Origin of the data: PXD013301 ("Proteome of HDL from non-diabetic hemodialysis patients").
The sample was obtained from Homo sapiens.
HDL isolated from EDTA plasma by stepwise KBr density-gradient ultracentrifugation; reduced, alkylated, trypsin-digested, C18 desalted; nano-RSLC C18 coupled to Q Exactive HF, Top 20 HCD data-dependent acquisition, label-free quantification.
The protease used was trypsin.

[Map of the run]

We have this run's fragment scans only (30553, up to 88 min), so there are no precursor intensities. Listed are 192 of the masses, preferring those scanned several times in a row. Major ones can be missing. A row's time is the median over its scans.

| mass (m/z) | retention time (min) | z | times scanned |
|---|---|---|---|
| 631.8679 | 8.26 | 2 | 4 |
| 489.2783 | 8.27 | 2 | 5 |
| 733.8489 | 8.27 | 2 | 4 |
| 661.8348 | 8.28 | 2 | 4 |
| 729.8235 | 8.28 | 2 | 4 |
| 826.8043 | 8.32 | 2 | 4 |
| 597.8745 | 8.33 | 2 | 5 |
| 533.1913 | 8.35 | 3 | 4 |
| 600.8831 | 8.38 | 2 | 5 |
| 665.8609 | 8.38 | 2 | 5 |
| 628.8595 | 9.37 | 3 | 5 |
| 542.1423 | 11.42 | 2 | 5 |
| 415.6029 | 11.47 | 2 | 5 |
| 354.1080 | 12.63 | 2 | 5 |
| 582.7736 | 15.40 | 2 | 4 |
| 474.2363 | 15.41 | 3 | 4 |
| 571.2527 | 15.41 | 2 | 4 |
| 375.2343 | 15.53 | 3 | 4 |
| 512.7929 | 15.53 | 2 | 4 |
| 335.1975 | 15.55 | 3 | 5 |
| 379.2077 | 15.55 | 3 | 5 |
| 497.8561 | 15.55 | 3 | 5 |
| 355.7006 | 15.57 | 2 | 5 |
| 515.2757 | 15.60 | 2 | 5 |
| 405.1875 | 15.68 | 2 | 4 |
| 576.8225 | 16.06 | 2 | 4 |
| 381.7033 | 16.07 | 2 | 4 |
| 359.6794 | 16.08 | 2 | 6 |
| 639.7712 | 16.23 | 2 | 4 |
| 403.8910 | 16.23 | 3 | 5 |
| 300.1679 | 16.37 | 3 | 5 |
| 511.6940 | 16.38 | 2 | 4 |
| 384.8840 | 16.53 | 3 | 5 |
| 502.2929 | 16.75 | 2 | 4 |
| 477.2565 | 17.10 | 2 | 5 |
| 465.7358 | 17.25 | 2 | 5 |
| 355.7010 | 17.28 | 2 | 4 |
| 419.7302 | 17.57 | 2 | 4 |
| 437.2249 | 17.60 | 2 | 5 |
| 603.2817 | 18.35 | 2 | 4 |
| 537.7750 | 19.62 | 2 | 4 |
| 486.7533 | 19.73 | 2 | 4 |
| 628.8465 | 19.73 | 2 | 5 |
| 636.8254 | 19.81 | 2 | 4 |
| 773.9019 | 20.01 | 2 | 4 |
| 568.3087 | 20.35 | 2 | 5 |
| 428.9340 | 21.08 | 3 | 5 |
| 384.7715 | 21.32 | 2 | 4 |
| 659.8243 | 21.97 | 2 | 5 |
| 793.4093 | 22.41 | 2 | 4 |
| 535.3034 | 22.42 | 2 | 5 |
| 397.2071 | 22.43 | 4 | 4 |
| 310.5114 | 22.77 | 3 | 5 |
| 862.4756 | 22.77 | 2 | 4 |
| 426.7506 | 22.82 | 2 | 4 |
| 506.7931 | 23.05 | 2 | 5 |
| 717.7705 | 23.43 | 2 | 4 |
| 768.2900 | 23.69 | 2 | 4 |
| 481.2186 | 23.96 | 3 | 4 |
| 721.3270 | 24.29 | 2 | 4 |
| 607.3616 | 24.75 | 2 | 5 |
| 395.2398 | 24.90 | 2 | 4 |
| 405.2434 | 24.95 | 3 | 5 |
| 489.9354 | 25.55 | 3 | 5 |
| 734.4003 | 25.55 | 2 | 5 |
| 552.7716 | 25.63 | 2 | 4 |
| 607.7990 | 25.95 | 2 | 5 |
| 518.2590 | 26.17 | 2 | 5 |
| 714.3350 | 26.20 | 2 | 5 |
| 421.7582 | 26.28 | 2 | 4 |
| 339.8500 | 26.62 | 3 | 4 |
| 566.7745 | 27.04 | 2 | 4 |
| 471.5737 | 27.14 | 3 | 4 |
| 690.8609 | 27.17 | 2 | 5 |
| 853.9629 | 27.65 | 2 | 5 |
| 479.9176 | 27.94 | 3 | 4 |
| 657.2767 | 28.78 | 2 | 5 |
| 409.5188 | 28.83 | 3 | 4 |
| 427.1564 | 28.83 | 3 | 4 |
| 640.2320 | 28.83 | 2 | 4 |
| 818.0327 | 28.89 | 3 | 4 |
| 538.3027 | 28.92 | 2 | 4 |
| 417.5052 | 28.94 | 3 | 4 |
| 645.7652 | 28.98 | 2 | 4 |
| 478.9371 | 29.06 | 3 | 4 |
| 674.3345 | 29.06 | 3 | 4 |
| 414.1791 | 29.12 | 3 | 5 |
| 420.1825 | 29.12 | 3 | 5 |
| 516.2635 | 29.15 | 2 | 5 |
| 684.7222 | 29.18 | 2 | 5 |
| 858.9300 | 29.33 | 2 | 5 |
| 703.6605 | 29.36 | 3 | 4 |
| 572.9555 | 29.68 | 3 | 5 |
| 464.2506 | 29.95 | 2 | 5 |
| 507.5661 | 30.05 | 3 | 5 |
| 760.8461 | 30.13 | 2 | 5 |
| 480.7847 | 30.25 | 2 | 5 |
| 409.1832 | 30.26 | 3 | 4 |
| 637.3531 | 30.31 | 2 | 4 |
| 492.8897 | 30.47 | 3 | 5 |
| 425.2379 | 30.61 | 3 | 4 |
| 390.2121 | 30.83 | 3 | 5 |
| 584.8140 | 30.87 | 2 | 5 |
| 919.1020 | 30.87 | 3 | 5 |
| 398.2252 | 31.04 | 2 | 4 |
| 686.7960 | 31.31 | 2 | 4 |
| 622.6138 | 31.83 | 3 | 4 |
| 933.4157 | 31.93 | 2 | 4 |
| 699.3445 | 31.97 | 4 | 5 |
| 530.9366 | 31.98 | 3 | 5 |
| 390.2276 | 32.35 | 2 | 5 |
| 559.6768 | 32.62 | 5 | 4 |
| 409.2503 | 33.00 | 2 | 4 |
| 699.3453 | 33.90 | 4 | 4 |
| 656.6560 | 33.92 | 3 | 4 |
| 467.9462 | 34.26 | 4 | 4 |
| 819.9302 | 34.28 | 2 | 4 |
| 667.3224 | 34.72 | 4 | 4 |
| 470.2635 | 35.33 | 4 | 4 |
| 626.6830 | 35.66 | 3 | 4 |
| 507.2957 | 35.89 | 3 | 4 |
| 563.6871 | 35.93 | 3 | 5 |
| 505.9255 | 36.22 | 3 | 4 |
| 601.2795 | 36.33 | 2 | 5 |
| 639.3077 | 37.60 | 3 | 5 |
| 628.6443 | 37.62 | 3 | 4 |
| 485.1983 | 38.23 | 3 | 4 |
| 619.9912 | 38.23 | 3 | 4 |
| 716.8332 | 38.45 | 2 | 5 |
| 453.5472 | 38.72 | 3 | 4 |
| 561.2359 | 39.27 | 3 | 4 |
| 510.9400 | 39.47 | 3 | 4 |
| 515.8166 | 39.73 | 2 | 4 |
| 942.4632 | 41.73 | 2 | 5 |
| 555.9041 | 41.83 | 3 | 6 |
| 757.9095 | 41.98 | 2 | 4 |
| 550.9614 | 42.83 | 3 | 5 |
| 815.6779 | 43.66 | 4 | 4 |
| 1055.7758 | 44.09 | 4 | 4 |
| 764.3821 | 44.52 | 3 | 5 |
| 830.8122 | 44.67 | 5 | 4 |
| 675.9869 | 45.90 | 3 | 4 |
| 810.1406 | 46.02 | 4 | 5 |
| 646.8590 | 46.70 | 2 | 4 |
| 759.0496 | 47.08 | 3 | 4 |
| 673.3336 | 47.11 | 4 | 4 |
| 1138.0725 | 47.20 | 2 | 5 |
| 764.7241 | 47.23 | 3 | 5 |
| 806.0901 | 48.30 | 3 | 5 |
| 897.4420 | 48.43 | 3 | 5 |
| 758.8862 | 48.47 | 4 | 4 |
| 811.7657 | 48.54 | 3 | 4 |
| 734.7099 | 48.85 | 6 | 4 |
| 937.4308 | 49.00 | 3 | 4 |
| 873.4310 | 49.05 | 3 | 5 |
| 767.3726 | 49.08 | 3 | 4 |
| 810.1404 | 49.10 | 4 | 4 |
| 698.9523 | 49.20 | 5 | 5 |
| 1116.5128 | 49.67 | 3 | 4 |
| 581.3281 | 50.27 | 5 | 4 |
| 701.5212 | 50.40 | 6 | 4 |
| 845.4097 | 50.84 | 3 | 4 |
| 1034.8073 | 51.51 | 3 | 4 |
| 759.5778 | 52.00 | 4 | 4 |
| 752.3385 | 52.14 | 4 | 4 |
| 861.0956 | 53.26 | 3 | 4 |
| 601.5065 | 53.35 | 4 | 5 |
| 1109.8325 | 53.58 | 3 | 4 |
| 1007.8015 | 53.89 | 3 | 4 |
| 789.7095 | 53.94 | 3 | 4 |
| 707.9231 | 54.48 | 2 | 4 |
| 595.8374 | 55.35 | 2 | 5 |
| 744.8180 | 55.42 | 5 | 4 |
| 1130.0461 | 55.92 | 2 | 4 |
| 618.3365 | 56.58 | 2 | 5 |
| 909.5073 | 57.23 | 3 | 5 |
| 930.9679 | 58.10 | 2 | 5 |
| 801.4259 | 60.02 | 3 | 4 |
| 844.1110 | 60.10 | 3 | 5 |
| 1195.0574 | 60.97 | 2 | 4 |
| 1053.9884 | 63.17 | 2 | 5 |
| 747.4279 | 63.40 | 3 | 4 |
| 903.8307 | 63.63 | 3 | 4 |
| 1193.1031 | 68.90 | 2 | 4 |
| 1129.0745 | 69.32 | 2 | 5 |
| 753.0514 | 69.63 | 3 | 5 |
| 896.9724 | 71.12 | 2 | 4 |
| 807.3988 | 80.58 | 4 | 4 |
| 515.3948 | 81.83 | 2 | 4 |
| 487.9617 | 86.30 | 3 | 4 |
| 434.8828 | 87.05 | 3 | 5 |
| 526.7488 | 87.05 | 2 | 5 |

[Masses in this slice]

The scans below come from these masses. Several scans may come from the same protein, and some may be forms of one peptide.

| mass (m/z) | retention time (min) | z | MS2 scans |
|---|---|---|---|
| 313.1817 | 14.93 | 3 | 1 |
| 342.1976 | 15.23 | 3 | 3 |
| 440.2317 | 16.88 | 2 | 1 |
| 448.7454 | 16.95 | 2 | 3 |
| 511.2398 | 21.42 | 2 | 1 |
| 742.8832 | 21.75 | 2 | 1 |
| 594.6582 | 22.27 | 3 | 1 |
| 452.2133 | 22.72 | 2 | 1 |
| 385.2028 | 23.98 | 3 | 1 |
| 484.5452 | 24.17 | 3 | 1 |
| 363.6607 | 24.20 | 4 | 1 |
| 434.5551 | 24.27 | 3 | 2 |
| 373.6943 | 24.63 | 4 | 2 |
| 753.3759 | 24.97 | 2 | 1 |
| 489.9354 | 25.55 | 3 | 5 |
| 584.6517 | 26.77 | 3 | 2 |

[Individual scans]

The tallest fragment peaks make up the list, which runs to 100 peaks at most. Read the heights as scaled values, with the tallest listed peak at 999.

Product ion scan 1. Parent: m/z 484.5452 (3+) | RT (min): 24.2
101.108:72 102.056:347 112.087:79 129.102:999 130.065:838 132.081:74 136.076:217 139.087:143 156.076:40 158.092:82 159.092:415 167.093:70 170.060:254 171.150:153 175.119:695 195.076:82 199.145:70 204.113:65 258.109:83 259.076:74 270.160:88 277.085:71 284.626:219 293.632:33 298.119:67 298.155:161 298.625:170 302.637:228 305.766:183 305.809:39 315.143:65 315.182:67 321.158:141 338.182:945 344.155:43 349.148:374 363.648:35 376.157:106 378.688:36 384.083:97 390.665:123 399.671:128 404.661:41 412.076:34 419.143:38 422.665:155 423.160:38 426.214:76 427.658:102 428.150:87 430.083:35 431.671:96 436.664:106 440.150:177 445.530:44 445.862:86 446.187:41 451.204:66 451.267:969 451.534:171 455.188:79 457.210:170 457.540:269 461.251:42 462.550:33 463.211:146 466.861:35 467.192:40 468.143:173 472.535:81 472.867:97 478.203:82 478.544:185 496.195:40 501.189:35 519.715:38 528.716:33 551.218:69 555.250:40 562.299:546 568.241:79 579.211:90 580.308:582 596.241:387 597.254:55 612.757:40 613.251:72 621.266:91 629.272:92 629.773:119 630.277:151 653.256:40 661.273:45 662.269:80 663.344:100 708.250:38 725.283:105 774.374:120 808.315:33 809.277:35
Peptide candidates:
  KWQEEM(ox)ELYR and an aluminium ion in place of three protons (+23.958 Da), position not fixed by the fragments (fairly confident)
Source protein: Apolipoprotein A-I (APOA1, P02647)
Fragment matches: 175.119 y(1), 338.182 y(2), 451.267 y(3), 580.308 y(4), 662.269 y(9)^2+, 315.182 b(2), 158.092 b(2)^2+, 596.241 b(4), 298.625 b(4)^2+, 725.283 b(5), 436.664 b(6)^2+, 501.189 b(7)^2+, 321.158 y(2)-NH3, 562.299 y(4)-H2O, 663.344 y(5)-CH4SO, 496.195 y(7)-H2O^2+, 653.256 y(9)-H2O^2+, 298.155 b(2)-NH3, 426.214 b(3)-NH3, 579.211 b(4)-NH3, 708.250 b(5)-NH3, 427.658 b(6)-H2O^2+, 428.150 b(6)-NH3^2+, 101.108 a(1), 463.211 precursor-CH4SO^3+, 478.544 precursor-H2O^3+, 259.076 internal EM(ox)-H2O, 277.085 internal EM(ox), 315.143 internal WQ, 412.076 internal E(al)EM(ox)-H2O, 430.083 internal E(al)EM(ox), 468.143 internal WQE(al), 102.056 imm E, 112.087 imm R-NH3, 136.076 imm Y, 159.092 imm W

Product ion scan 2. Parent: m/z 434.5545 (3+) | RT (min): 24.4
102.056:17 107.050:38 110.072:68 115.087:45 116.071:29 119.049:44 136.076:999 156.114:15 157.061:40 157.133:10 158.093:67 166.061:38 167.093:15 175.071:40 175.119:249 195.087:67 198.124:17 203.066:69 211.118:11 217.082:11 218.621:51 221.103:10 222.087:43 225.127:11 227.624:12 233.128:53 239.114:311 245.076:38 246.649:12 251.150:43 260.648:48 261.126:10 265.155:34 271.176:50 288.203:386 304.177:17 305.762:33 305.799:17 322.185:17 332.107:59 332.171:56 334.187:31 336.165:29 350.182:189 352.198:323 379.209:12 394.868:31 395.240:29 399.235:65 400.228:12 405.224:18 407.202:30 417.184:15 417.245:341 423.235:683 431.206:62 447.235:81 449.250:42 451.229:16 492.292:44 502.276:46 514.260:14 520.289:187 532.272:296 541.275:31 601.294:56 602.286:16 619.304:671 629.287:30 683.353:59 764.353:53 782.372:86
Peptide candidates:
  THLAPYSDELR (confident)
Source protein: Apolipoprotein A-I (APOA1, P02647)
Fragment matches: 175.119 y(1), 288.203 y(2), 417.245 y(3), 532.272 y(4), 619.304 y(5), 782.372 y(6), 239.114 b(2), 352.198 b(3), 423.235 b(4), 520.289 b(5), 260.648 b(5)^2+, 683.353 b(6), 158.093 y(1)-NH3, 271.176 y(2)-NH3, 399.235 y(3)-H2O, 514.260 y(4)-H2O, 601.294 y(5)-H2O, 764.353 y(6)-H2O, 431.206 y(7)-H2O^2+, 221.103 b(2)-H2O, 334.187 b(3)-H2O, 405.224 b(4)-H2O, 502.276 b(5)-H2O, 211.118 a(2), 395.240 a(4), 492.292 a(5), 175.071 internal SD-CO, 203.066 internal SD, 217.082 internal DE-CO, 245.076 internal DE, 251.150 internal HL, 322.185 internal HLA, 332.107 internal SDE, 102.056 imm E, 110.072 imm H, 136.076 imm Y

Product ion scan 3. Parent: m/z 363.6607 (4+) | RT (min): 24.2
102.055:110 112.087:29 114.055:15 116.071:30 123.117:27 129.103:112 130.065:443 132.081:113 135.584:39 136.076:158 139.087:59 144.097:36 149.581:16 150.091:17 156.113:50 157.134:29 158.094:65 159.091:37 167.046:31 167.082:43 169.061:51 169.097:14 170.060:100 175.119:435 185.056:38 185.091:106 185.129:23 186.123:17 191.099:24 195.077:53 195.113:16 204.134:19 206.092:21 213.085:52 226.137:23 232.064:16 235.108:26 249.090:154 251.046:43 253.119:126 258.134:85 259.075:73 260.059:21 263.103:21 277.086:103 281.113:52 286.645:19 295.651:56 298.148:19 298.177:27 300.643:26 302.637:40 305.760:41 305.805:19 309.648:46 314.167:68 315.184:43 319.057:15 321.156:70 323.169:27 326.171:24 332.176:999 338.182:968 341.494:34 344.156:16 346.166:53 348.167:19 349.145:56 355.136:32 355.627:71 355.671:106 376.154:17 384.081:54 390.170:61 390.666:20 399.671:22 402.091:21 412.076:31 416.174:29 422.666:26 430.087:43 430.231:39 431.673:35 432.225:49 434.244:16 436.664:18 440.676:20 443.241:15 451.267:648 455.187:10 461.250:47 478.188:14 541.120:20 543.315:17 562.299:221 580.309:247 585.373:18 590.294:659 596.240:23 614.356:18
Same neutral mass as scan 1, at another charge and at about the same time. A modification may sit on another residue here, which would move the fragments between the two sites. Shared peaks include that scan's b(2), b(2)^2+, b(6)^2+, y(1), y(2), y(3) and y(4).
Peptide candidates:
  KWQEEM(ox)ELYR, carrying an aluminium ion in place of three protons (+23.958 Da) at an undetermined site (fairly confident)
Source protein: Apolipoprotein A-I (APOA1, P02647)
Fragment matches: 175.119 y(1), 338.182 y(2), 451.267 y(3), 226.137 y(3)^2+, 580.309 y(4), 440.676 y(6)^2+, 315.184 b(2), 158.094 b(2)^2+, 443.241 b(3), 286.645 b(4)^2+, 436.664 b(6)^2+, 321.156 y(2)-NH3, 434.244 y(3)-NH3, 562.299 y(4)-H2O, 431.673 y(6)-H2O^2+, 149.581 b(2)-NH3^2+, 390.170 internal M(ox)EL, 412.076 internal EE(al)M(ox)-H2O, 430.087 internal EE(al)M(ox), 102.055 imm E, 112.087 imm R-NH3, 136.076 imm Y, 159.091 imm W

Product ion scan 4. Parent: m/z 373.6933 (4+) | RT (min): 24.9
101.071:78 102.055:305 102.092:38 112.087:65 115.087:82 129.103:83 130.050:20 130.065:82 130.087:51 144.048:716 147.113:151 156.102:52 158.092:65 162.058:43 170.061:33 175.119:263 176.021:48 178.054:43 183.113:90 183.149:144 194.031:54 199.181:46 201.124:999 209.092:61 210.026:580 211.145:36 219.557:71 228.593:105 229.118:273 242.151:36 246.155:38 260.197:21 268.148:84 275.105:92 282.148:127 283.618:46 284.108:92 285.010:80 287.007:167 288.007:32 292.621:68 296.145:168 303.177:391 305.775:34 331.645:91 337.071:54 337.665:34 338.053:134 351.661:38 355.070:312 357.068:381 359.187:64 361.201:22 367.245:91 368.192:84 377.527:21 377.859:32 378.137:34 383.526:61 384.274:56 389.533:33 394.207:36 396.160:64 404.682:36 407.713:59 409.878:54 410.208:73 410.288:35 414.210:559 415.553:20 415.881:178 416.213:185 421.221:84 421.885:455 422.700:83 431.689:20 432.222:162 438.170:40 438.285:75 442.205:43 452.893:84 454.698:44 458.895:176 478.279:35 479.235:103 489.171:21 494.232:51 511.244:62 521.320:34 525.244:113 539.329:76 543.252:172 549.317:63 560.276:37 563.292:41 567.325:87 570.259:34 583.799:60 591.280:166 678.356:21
Peptide candidates:
  VEPLRAELQEGAR plus an aluminium ion in place of three protons (+23.958 Da), site not determined (fairly confident)
Source protein: Apolipoprotein A-I (APOA1, P02647)
Fragment matches: 175.119 y(1), 246.155 y(2), 303.177 y(3), 228.593 y(4)^2+, 292.621 y(5)^2+, 583.799 y(10)^2+, 389.533 y(10)^3+, 421.885 y(11)^3+, 229.118 b(2), 158.092 y(1)-NH3, 438.170 y(4)-H2O, 283.618 y(5)-H2O^2+, 284.108 y(5)-NH3^2+, 404.682 y(7)-H2O^2+, 201.124 a(2), 367.245 internal PLR, 438.285 internal PLRA, 567.325 internal PLRAE, 101.071 imm Q, 102.055 imm E, 112.087 imm R-NH3

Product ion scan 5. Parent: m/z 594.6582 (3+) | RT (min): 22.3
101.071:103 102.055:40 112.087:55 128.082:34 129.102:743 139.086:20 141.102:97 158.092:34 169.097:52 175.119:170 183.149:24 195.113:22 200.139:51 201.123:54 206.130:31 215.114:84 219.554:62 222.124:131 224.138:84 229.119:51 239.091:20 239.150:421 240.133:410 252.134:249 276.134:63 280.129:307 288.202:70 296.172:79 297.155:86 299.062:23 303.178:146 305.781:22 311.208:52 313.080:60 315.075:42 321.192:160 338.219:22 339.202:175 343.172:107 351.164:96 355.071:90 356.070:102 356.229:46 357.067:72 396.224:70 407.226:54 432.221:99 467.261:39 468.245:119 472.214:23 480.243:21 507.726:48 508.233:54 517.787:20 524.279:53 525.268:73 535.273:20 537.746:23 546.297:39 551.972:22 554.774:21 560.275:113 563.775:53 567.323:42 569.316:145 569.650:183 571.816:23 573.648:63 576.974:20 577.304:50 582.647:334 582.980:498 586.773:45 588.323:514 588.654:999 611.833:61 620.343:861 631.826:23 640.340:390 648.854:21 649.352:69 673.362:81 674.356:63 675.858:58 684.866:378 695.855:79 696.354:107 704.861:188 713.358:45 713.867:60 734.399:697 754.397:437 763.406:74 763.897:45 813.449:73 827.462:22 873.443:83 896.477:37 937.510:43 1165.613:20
Peptide candidates:
  QK(cm)VEPLRAELQEGAR (doubtful)
Source protein: Apolipoprotein A-I (APOA1, P02647), if the peptide is right
Fragment matches: 175.119 y(1), 303.178 y(3), 432.221 y(4), 560.275 y(5), 673.362 y(6), 873.443 y(8), 571.816 y(10)^2+, 620.343 y(11)^2+, 684.866 y(12)^2+, 734.399 y(13)^2+, 551.972 y(14)^3+, 158.092 y(1)-NH3, 675.858 y(12)-H2O^2+, 297.155 b(2)-H2O, 396.224 b(3)-H2O, 525.268 b(4)-H2O, 546.297 b(9)-H2O^2+, 101.071 a(1), 588.654 precursor-H2O^3+, 567.323 internal PLRAE, 102.055 imm E, 112.087 imm R-NH3

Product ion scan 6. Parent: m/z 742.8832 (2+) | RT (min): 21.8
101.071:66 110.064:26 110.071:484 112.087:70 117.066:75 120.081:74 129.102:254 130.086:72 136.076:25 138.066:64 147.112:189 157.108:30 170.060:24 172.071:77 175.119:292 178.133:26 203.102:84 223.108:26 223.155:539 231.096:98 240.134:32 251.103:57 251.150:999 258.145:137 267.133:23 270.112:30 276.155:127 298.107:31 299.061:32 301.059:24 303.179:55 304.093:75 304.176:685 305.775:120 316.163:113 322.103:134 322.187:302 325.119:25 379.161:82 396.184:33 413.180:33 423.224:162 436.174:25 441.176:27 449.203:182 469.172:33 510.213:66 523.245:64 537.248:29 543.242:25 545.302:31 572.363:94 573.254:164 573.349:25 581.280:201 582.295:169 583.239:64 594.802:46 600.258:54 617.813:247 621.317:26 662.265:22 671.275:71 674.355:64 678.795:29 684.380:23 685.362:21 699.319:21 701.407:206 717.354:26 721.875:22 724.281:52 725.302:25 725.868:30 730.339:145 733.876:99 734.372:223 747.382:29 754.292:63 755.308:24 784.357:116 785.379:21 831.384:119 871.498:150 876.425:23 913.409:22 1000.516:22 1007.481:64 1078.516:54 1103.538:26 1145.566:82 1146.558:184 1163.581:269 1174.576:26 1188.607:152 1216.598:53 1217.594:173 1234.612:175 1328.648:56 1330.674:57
Peptide candidates:
  HLAPYSDELRQR (confident)
Source protein: Apolipoprotein A-I (APOA1, P02647)
Fragment matches: 175.119 y(1), 303.179 y(2), 572.363 y(4), 701.407 y(5), 1163.581 y(9), 1234.612 y(10), 617.813 y(10)^2+, 674.355 y(11)^2+, 251.150 b(2), 322.187 b(3), 582.295 b(5), 784.357 b(7), 913.409 b(8), 157.108 y(1)-H2O, 684.380 y(5)-NH3, 1145.566 y(9)-H2O, 1146.558 y(9)-NH3, 1216.598 y(10)-H2O, 1217.594 y(10)-NH3, 1330.674 y(11)-NH3, 304.176 b(3)-H2O, 223.155 a(2), 733.876 precursor-H2O^2+, 734.372 precursor-NH3^2+, 223.108 internal YS-CO, 251.103 internal YS, 101.071 imm Q, 110.071 imm H, 112.087 imm R-NH3, 136.076 imm Y

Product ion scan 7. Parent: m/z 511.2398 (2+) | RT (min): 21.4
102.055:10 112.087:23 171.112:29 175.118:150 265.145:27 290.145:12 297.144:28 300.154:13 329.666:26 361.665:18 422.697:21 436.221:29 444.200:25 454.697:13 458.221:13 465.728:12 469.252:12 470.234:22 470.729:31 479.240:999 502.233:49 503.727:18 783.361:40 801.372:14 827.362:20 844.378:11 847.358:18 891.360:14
Peptide candidates:
  LGEEM(ox)RDR (confident)
Source protein: Apolipoprotein A-I (APOA1, P02647)
Fragment matches: 175.118 y(1), 290.145 y(2), 297.144 y(4)^2+, 361.665 y(5)^2+, 454.697 y(7)^2+, 171.112 b(2), 300.154 b(3), 847.358 b(7), 265.145 y(4)-CH4SO^2+, 329.666 y(5)-CH4SO^2+, 891.360 y(7)-NH3, 422.697 y(7)-CH4SO^2+, 783.361 b(7)-CH4SO, 479.240 precursor-CH4SO^2+, 502.233 precursor-H2O^2+, 102.055 imm E, 112.087 imm R-NH3

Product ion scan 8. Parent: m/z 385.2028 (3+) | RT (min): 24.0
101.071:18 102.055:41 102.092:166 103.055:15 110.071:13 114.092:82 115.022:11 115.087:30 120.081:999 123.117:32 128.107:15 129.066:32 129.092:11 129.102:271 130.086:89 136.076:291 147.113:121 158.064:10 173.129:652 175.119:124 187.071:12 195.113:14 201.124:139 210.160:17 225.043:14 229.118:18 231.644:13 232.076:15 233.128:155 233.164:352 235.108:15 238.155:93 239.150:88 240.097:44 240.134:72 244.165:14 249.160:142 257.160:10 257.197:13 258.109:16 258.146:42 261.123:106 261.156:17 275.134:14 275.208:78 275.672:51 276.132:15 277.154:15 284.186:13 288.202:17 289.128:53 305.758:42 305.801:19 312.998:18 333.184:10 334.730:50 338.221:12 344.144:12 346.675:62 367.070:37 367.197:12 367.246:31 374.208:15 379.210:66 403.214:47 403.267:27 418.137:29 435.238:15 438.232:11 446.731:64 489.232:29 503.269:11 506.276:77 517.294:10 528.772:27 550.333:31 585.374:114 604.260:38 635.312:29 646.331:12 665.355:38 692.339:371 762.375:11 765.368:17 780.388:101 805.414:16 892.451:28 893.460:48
Peptide candidates:
  PYLDDFQKK (confident)
Source protein: Apolipoprotein A-I (APOA1, P02647)
Fragment matches: 147.113 y(1), 275.208 y(2), 403.267 y(3), 550.333 y(4), 275.672 y(4)^2+, 665.355 y(5), 333.184 y(5)^2+, 780.388 y(6), 528.772 y(8)^2+, 261.123 b(2), 374.208 b(3), 489.232 b(4), 604.260 b(5), 129.102 y(1)-H2O, 130.086 y(1)-NH3, 257.197 y(2)-H2O, 762.375 y(6)-H2O, 438.232 y(7)-H2O^2+, 233.128 a(2), 344.144 internal LDD, 101.071 imm Q, 120.081 imm F, 136.076 imm Y

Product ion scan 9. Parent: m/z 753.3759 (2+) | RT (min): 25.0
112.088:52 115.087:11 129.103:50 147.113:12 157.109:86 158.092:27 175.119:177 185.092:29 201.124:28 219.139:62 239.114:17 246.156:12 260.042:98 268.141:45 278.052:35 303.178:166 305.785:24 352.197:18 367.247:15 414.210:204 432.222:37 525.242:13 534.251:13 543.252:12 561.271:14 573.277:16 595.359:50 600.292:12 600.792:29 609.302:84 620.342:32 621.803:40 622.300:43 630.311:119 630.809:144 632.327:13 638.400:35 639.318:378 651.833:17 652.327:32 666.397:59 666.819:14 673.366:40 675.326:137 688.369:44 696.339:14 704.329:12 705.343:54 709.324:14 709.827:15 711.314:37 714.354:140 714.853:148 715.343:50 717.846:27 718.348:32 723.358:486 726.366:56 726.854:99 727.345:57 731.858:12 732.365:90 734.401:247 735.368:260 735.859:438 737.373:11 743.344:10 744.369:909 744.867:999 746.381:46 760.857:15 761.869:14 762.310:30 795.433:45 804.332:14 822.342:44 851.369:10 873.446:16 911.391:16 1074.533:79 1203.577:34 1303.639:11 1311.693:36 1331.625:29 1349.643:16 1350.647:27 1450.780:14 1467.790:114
Against scan 4, the neutral mass is about 13.99 Da heavier. The peaks in common include that scan's y(1), y(2) and y(3).
Peptide candidates:
  VEPLRAELQEGAR and a potassium ion in place of a proton (+37.956 Da), position not fixed by the fragments (fairly confident)
Source protein: Apolipoprotein A-I (APOA1, P02647)
Fragment matches: 175.119 y(1), 246.156 y(2), 303.178 y(3), 432.222 y(4), 673.366 y(6), 911.391 y(8), 534.251 y(9)^2+, 639.318 y(11)^2+, 595.359 b(5), 666.397 b(6), 1074.533 b(9), 1203.577 b(10), 630.809 b(11)^2+, 1331.625 b(12), 157.109 y(1)-H2O, 158.092 y(1)-NH3, 414.210 y(4)-H2O, 543.252 y(5)-NH3, 822.342 y(7)-H2O, 525.242 y(9)-H2O^2+, 630.311 y(11)-H2O^2+, 621.803 b(11)-H2O^2+, 622.300 b(11)-NH3^2+, 201.124 a(2), 638.400 a(6), 1303.639 a(12), 744.369 precursor-H2O^2+, 744.867 precursor-NH3^2+, 367.247 internal PLR, 112.088 imm R-NH3

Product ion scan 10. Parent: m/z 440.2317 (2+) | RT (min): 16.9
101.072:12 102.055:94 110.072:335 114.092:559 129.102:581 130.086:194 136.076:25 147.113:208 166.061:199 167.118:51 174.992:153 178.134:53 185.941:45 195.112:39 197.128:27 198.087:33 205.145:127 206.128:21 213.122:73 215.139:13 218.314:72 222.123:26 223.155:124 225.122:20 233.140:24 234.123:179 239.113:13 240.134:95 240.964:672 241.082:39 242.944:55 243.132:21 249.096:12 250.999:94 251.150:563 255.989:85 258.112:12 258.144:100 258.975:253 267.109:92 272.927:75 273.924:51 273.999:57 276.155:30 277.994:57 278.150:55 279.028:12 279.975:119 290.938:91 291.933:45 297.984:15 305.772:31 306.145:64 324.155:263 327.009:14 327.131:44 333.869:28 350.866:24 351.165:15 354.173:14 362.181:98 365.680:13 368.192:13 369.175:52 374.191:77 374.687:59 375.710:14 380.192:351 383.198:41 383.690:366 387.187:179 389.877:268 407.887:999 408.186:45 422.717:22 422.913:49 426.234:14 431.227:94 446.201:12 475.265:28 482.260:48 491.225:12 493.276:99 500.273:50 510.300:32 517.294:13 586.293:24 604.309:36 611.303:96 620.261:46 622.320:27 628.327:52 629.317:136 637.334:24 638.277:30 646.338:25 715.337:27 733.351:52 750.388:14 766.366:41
Peptide candidates:
  LHELQ(-nh3)EK (leaning)
Source protein: Apolipoprotein A-I (APOA1, P02647), if the peptide is right
Fragment matches: 147.113 y(1), 276.155 y(2), 387.187 y(3), 500.273 y(4), 629.317 y(5), 766.366 y(6), 383.690 y(6)^2+, 251.150 b(2), 380.192 b(3), 493.276 b(4), 604.309 b(5), 733.351 b(6), 129.102 y(1)-H2O, 130.086 y(1)-NH3, 258.144 y(2)-H2O, 369.175 y(3)-H2O, 482.260 y(4)-H2O, 611.303 y(5)-H2O, 374.687 y(6)-H2O^2+, 233.140 b(2)-H2O, 362.181 b(3)-H2O, 475.265 b(4)-H2O, 586.293 b(5)-H2O, 715.337 b(6)-H2O, 223.155 a(2), 431.227 precursor-H2O^2+, 491.225 internal HELQ(-nh3), 102.055 imm E, 110.072 imm H

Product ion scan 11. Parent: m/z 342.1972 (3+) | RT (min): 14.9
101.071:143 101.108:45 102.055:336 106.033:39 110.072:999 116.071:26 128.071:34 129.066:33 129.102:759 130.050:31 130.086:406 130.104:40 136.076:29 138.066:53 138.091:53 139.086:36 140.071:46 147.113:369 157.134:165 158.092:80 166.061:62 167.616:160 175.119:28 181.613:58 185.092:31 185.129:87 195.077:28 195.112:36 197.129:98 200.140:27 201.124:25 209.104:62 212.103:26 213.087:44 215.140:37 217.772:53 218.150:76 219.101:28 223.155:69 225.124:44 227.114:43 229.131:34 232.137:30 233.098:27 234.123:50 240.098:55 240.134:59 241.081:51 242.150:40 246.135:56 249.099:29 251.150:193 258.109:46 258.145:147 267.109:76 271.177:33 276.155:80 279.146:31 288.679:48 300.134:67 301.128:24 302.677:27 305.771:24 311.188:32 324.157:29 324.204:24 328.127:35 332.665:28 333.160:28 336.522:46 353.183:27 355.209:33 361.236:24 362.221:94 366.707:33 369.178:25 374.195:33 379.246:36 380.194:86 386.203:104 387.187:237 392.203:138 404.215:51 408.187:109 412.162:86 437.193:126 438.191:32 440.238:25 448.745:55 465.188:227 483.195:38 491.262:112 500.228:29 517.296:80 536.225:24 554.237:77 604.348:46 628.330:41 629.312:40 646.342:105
Peptide candidates:
  KLHELQEK (confident)
Source protein: Apolipoprotein A-I (APOA1, P02647)
Fragment matches: 147.113 y(1), 276.155 y(2), 404.215 y(3), 517.296 y(4), 646.342 y(5), 392.203 y(6)^2+, 448.745 y(7)^2+, 379.246 b(3), 311.188 b(5)^2+, 129.102 y(1)-H2O, 130.086 y(1)-NH3, 258.145 y(2)-H2O, 386.203 y(3)-H2O, 387.187 y(3)-NH3, 628.330 y(5)-H2O, 629.312 y(5)-NH3, 440.238 y(7)-NH3^2+, 361.236 b(3)-H2O, 362.221 b(3)-NH3, 181.613 b(3)-NH3^2+, 491.262 b(4)-NH3, 246.135 b(4)-NH3^2+, 604.348 b(5)-NH3, 302.677 b(5)-NH3^2+, 366.707 b(6)-NH3^2+, 101.108 a(1), 336.522 precursor-NH3^3+, 223.155 internal LH-CO, 240.098 internal QE-H2O, 242.150 internal LQ, 249.099 internal HE-H2O, 251.150 internal LH, 258.109 internal QE, 267.109 internal HE, 380.194 internal LHE, 101.071 imm Q, 102.055 imm E, 110.072 imm H, 130.104 y(1)-H2O M+1

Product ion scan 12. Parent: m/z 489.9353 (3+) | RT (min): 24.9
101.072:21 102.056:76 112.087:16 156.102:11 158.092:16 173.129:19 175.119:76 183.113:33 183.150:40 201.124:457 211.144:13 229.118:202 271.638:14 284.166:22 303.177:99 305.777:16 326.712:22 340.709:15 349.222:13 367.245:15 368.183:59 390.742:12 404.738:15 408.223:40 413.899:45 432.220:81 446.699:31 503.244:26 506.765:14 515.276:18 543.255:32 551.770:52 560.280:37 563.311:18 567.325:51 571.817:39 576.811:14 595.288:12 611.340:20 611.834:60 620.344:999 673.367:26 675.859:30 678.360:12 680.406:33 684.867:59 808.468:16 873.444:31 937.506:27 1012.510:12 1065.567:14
Against scan 4, this peptide measures about 23.96 Da lighter. Shared peaks include that scan's b(2), y(1) and y(3). Shifted by that mass, divided by the ion's charge: scan 4's y(10)^2+ to 571.817, y(11)^3+ to 413.899.
Peptide candidates:
  VEPLRAELQEGAR (confident)
Source protein: Apolipoprotein A-I (APOA1, P02647)
Fragment matches: 175.119 y(1), 303.177 y(3), 432.220 y(4), 560.280 y(5), 673.367 y(6), 873.444 y(8), 515.276 y(9)^2+, 571.817 y(10)^2+, 620.344 y(11)^2+, 413.899 y(11)^3+, 684.867 y(12)^2+, 229.118 b(2), 158.092 y(1)-NH3, 543.255 y(5)-NH3, 271.638 y(5)-H2O^2+, 1012.510 y(9)-NH3, 506.765 y(9)-NH3^2+, 611.340 y(11)-H2O^2+, 675.859 y(12)-H2O^2+, 201.124 a(2), 183.150 internal PL-CO, 211.144 internal PL, 367.245 internal PLR, 567.325 internal PLRAE, 680.406 internal PLRAEL, 101.072 imm Q, 102.056 imm E, 112.087 imm R-NH3

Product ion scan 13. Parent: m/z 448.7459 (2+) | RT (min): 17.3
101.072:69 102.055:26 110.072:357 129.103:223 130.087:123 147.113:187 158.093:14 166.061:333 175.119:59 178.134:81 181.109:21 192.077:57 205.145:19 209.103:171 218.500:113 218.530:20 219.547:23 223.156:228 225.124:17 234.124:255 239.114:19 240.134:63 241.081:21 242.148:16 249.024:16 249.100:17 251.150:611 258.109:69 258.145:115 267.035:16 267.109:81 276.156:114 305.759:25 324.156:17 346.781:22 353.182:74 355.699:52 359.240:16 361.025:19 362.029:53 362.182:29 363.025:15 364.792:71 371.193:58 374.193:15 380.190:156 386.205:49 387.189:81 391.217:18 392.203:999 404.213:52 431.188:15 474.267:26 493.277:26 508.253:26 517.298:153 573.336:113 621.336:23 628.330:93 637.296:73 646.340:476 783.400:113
Against scan 11, this peptide measures about 128.09 Da lighter. The peaks in common include scan 11's y(1), y(2), y(3), y(4), y(5) and y(6)^2+. Moved by the same mass: that scan's b(3) to 251.150 (b(2) here).
Peptide candidates:
  LHELQEK (confident)
Source protein: Apolipoprotein A-I (APOA1, P02647)
Fragment matches: 147.113 y(1), 276.156 y(2), 404.213 y(3), 517.298 y(4), 646.340 y(5), 783.400 y(6), 392.203 y(6)^2+, 251.150 b(2), 380.190 b(3), 493.277 b(4), 621.336 b(5), 129.103 y(1)-H2O, 130.087 y(1)-NH3, 258.145 y(2)-H2O, 386.205 y(3)-H2O, 387.189 y(3)-NH3, 628.330 y(5)-H2O, 362.182 b(3)-H2O, 223.156 a(2), 239.114 internal HE-CO, 242.148 internal LQ, 249.100 internal HE-H2O, 258.109 internal QE, 267.109 internal HE, 353.182 internal ELQ-H2O, 371.193 internal ELQ, 508.253 internal HELQ, 101.072 imm Q, 102.055 imm E, 110.072 imm H

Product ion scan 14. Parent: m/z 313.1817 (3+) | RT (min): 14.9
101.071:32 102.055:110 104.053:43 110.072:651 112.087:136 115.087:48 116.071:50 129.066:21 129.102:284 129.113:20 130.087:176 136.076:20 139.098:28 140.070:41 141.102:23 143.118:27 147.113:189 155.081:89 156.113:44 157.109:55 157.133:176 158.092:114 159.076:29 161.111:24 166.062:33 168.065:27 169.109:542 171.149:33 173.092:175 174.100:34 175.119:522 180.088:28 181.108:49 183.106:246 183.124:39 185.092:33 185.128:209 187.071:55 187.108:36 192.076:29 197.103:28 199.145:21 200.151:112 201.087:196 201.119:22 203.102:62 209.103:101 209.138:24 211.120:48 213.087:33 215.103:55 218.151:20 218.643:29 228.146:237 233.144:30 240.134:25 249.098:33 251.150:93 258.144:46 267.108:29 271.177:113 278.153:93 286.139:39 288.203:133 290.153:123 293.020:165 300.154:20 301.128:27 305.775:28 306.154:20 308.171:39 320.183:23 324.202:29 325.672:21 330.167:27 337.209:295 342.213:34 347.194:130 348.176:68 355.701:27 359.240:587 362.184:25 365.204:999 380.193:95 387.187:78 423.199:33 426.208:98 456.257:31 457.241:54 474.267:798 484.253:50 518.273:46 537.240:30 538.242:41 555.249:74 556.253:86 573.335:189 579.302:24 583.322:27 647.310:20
Peptide candidates:
  RAHVDALR (confident)
Source protein: Apolipoprotein A-I (APOA1, P02647)
Fragment matches: 175.119 y(1), 288.203 y(2), 359.240 y(3), 474.267 y(4), 573.335 y(5), 355.701 y(6)^2+, 228.146 b(2), 365.204 b(3), 183.106 b(3)^2+, 579.302 b(5), 290.153 b(5)^2+, 325.672 b(6)^2+, 157.109 y(1)-H2O, 158.092 y(1)-NH3, 271.177 y(2)-NH3, 342.213 y(3)-NH3, 456.257 y(4)-H2O, 457.241 y(4)-NH3, 211.120 b(2)-NH3, 347.194 b(3)-H2O, 348.176 b(3)-NH3, 174.100 b(3)-H2O^2+, 129.113 a(1), 200.151 a(2), 337.209 a(3), 157.133 internal AL-CO, 159.076 internal DA-CO, 181.108 internal AH-CO, 185.128 internal AL, 187.071 internal DA, 187.108 internal VD-CO, 209.103 internal AH, 215.103 internal VD, 286.139 internal VDA, 300.154 internal DAL, 308.171 internal AHV, 423.199 internal AHVD, 110.072 imm H, 112.087 imm R-NH3

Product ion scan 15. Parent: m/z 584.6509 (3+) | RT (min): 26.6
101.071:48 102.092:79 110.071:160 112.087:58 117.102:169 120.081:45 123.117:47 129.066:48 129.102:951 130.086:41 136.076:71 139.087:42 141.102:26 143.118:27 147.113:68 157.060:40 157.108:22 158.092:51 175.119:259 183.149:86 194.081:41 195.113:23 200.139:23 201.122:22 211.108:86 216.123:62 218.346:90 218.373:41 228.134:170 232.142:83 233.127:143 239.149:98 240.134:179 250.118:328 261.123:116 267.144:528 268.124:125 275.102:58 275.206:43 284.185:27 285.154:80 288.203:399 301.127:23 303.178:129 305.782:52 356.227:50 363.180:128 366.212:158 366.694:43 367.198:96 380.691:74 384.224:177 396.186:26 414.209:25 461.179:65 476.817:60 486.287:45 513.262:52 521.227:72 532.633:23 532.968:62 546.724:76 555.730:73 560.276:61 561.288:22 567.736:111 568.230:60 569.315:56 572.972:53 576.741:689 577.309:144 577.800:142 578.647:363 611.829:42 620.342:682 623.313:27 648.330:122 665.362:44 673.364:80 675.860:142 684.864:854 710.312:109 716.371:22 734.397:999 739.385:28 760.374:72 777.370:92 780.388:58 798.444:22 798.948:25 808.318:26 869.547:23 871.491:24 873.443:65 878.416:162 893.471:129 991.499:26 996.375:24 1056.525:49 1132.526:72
Against scan 12, the neutral mass is about 284.15 Da heavier. Recurring here: that scan's y(1), y(3), y(5), y(6), y(8), y(11)^2+ and y(12)^2+. Moved by the same mass: that scan's b(2) to 513.262 (b(4) here).
Peptide candidates:
  (fo)-QKVEPLRAELQEGAR (fairly confident)
Source protein: Apolipoprotein A-I (APOA1, P02647)
Fragment matches: 175.119 y(1), 303.178 y(3), 560.276 y(5), 673.364 y(6), 873.443 y(8), 620.342 y(11)^2+, 684.864 y(12)^2+, 734.397 y(13)^2+, 798.444 y(14)^2+, 532.633 y(14)^3+, 157.060 b(1), 285.154 b(2), 384.224 b(3), 513.262 b(4), 157.108 y(1)-H2O, 158.092 y(1)-NH3, 414.209 y(4)-H2O, 611.829 y(11)-NH3^2+, 675.860 y(12)-H2O^2+, 267.144 b(2)-H2O, 366.212 b(3)-H2O, 367.198 b(3)-NH3, 129.066 a(1), 356.227 a(3), 578.647 precursor-H2O^3+, 101.071 imm Q, 112.087 imm R-NH3, 798.948 y(14)^2+ M+1

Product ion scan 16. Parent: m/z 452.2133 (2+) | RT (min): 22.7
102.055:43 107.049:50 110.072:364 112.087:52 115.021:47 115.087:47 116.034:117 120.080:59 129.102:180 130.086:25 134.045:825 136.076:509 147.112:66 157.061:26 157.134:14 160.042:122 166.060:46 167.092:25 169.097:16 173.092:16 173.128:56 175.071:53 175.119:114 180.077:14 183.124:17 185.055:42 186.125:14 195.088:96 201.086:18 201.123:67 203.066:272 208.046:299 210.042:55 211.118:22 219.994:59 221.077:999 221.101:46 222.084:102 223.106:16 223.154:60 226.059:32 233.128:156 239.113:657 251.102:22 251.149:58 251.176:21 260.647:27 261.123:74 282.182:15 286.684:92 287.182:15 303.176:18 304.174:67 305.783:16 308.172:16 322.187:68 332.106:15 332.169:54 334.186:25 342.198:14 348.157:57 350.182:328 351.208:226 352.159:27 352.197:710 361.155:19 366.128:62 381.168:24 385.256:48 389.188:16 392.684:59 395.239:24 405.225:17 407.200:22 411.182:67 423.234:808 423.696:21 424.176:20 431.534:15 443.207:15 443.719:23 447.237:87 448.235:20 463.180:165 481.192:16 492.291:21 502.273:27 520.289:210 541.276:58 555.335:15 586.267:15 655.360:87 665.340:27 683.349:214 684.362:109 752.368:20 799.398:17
Compared with scan 2, this peptide measures about 398.23 Da lighter. The peaks in common include scan 2's b(2), b(3), b(4), b(5), b(5)^2+ and b(6). Moved by the same mass: scan 2's y(4) to 134.045 (y(1) here), y(5) to 221.077 (y(2) here).
Peptide candidates:
  THLAPYSD (confident)
Source protein: Apolipoprotein A-I (APOA1, P02647)
Fragment matches: 134.045 y(1), 221.077 y(2), 481.192 y(4), 239.113 b(2), 352.197 b(3), 423.234 b(4), 520.289 b(5), 260.647 b(5)^2+, 683.349 b(6), 116.034 y(1)-H2O, 203.066 y(2)-H2O, 366.128 y(3)-H2O, 463.180 y(4)-H2O, 392.684 y(7)-H2O^2+, 221.101 b(2)-H2O, 334.186 b(3)-H2O, 405.225 b(4)-H2O, 502.273 b(5)-H2O, 665.340 b(6)-H2O, 752.368 b(7)-H2O, 211.118 a(2), 395.239 a(4), 492.291 a(5), 655.360 a(6), 443.207 precursor-H2O^2+, 169.097 internal AP, 223.106 internal YS-CO, 223.154 internal HL-CO, 233.128 internal PY-CO, 251.102 internal YS, 251.149 internal HL, 261.123 internal PY, 282.182 internal LAP, 322.187 internal HLA, 348.157 internal PYS, 110.072 imm H, 136.076 imm Y

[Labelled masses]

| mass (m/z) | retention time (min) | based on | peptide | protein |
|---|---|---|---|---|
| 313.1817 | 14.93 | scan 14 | RAHVDALR | APOA1 |
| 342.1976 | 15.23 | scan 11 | KLHELQEK | APOA1 |
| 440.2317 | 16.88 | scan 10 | LHELQ(-nh3)EK (uncertain) | APOA1, if the peptide is right |
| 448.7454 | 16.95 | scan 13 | LHELQEK | APOA1 |
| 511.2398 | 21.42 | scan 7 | LGEEM(ox)RDR | APOA1 |
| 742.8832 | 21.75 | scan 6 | HLAPYSDELRQR | APOA1 |
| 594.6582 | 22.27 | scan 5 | QK(cm)VEPLRAELQEGAR (only a guess) | APOA1, if the peptide is right |
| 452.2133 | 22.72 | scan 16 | THLAPYSD | APOA1 |
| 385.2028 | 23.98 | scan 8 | PYLDDFQKK | APOA1 |
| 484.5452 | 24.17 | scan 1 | KWQEEM(ox)ELYR, carrying an aluminium ion in place of three protons (+23.958 Da) at an undetermined site | APOA1 |
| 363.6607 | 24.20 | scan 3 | KWQEEM(ox)ELYR plus an aluminium ion in place of three protons (+23.958 Da), site not determined | APOA1 |
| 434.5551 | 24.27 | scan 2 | THLAPYSDELR | APOA1 |
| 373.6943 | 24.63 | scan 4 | VEPLRAELQEGAR with an aluminium ion in place of three protons (+23.958 Da); the site is not settled | APOA1 |
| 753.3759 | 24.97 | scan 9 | VEPLRAELQEGAR with a potassium ion in place of a proton (+37.956 Da); the site is not settled | APOA1 |
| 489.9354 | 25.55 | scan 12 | VEPLRAELQEGAR | APOA1 |
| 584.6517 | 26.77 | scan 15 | (fo)-QKVEPLRAELQEGAR | APOA1 |

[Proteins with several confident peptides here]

- Scans 1, 2, 3, 4, 6, 7, 8, 9, 11, 12, 13, 14, 15 and 16: 11 peptides of Apolipoprotein A-I (APOA1, P02647). These scans cover residues 123-155, 157-164, 168-175 and 177-197 of its 267 residues. Scans 5 and 10 may belong here too.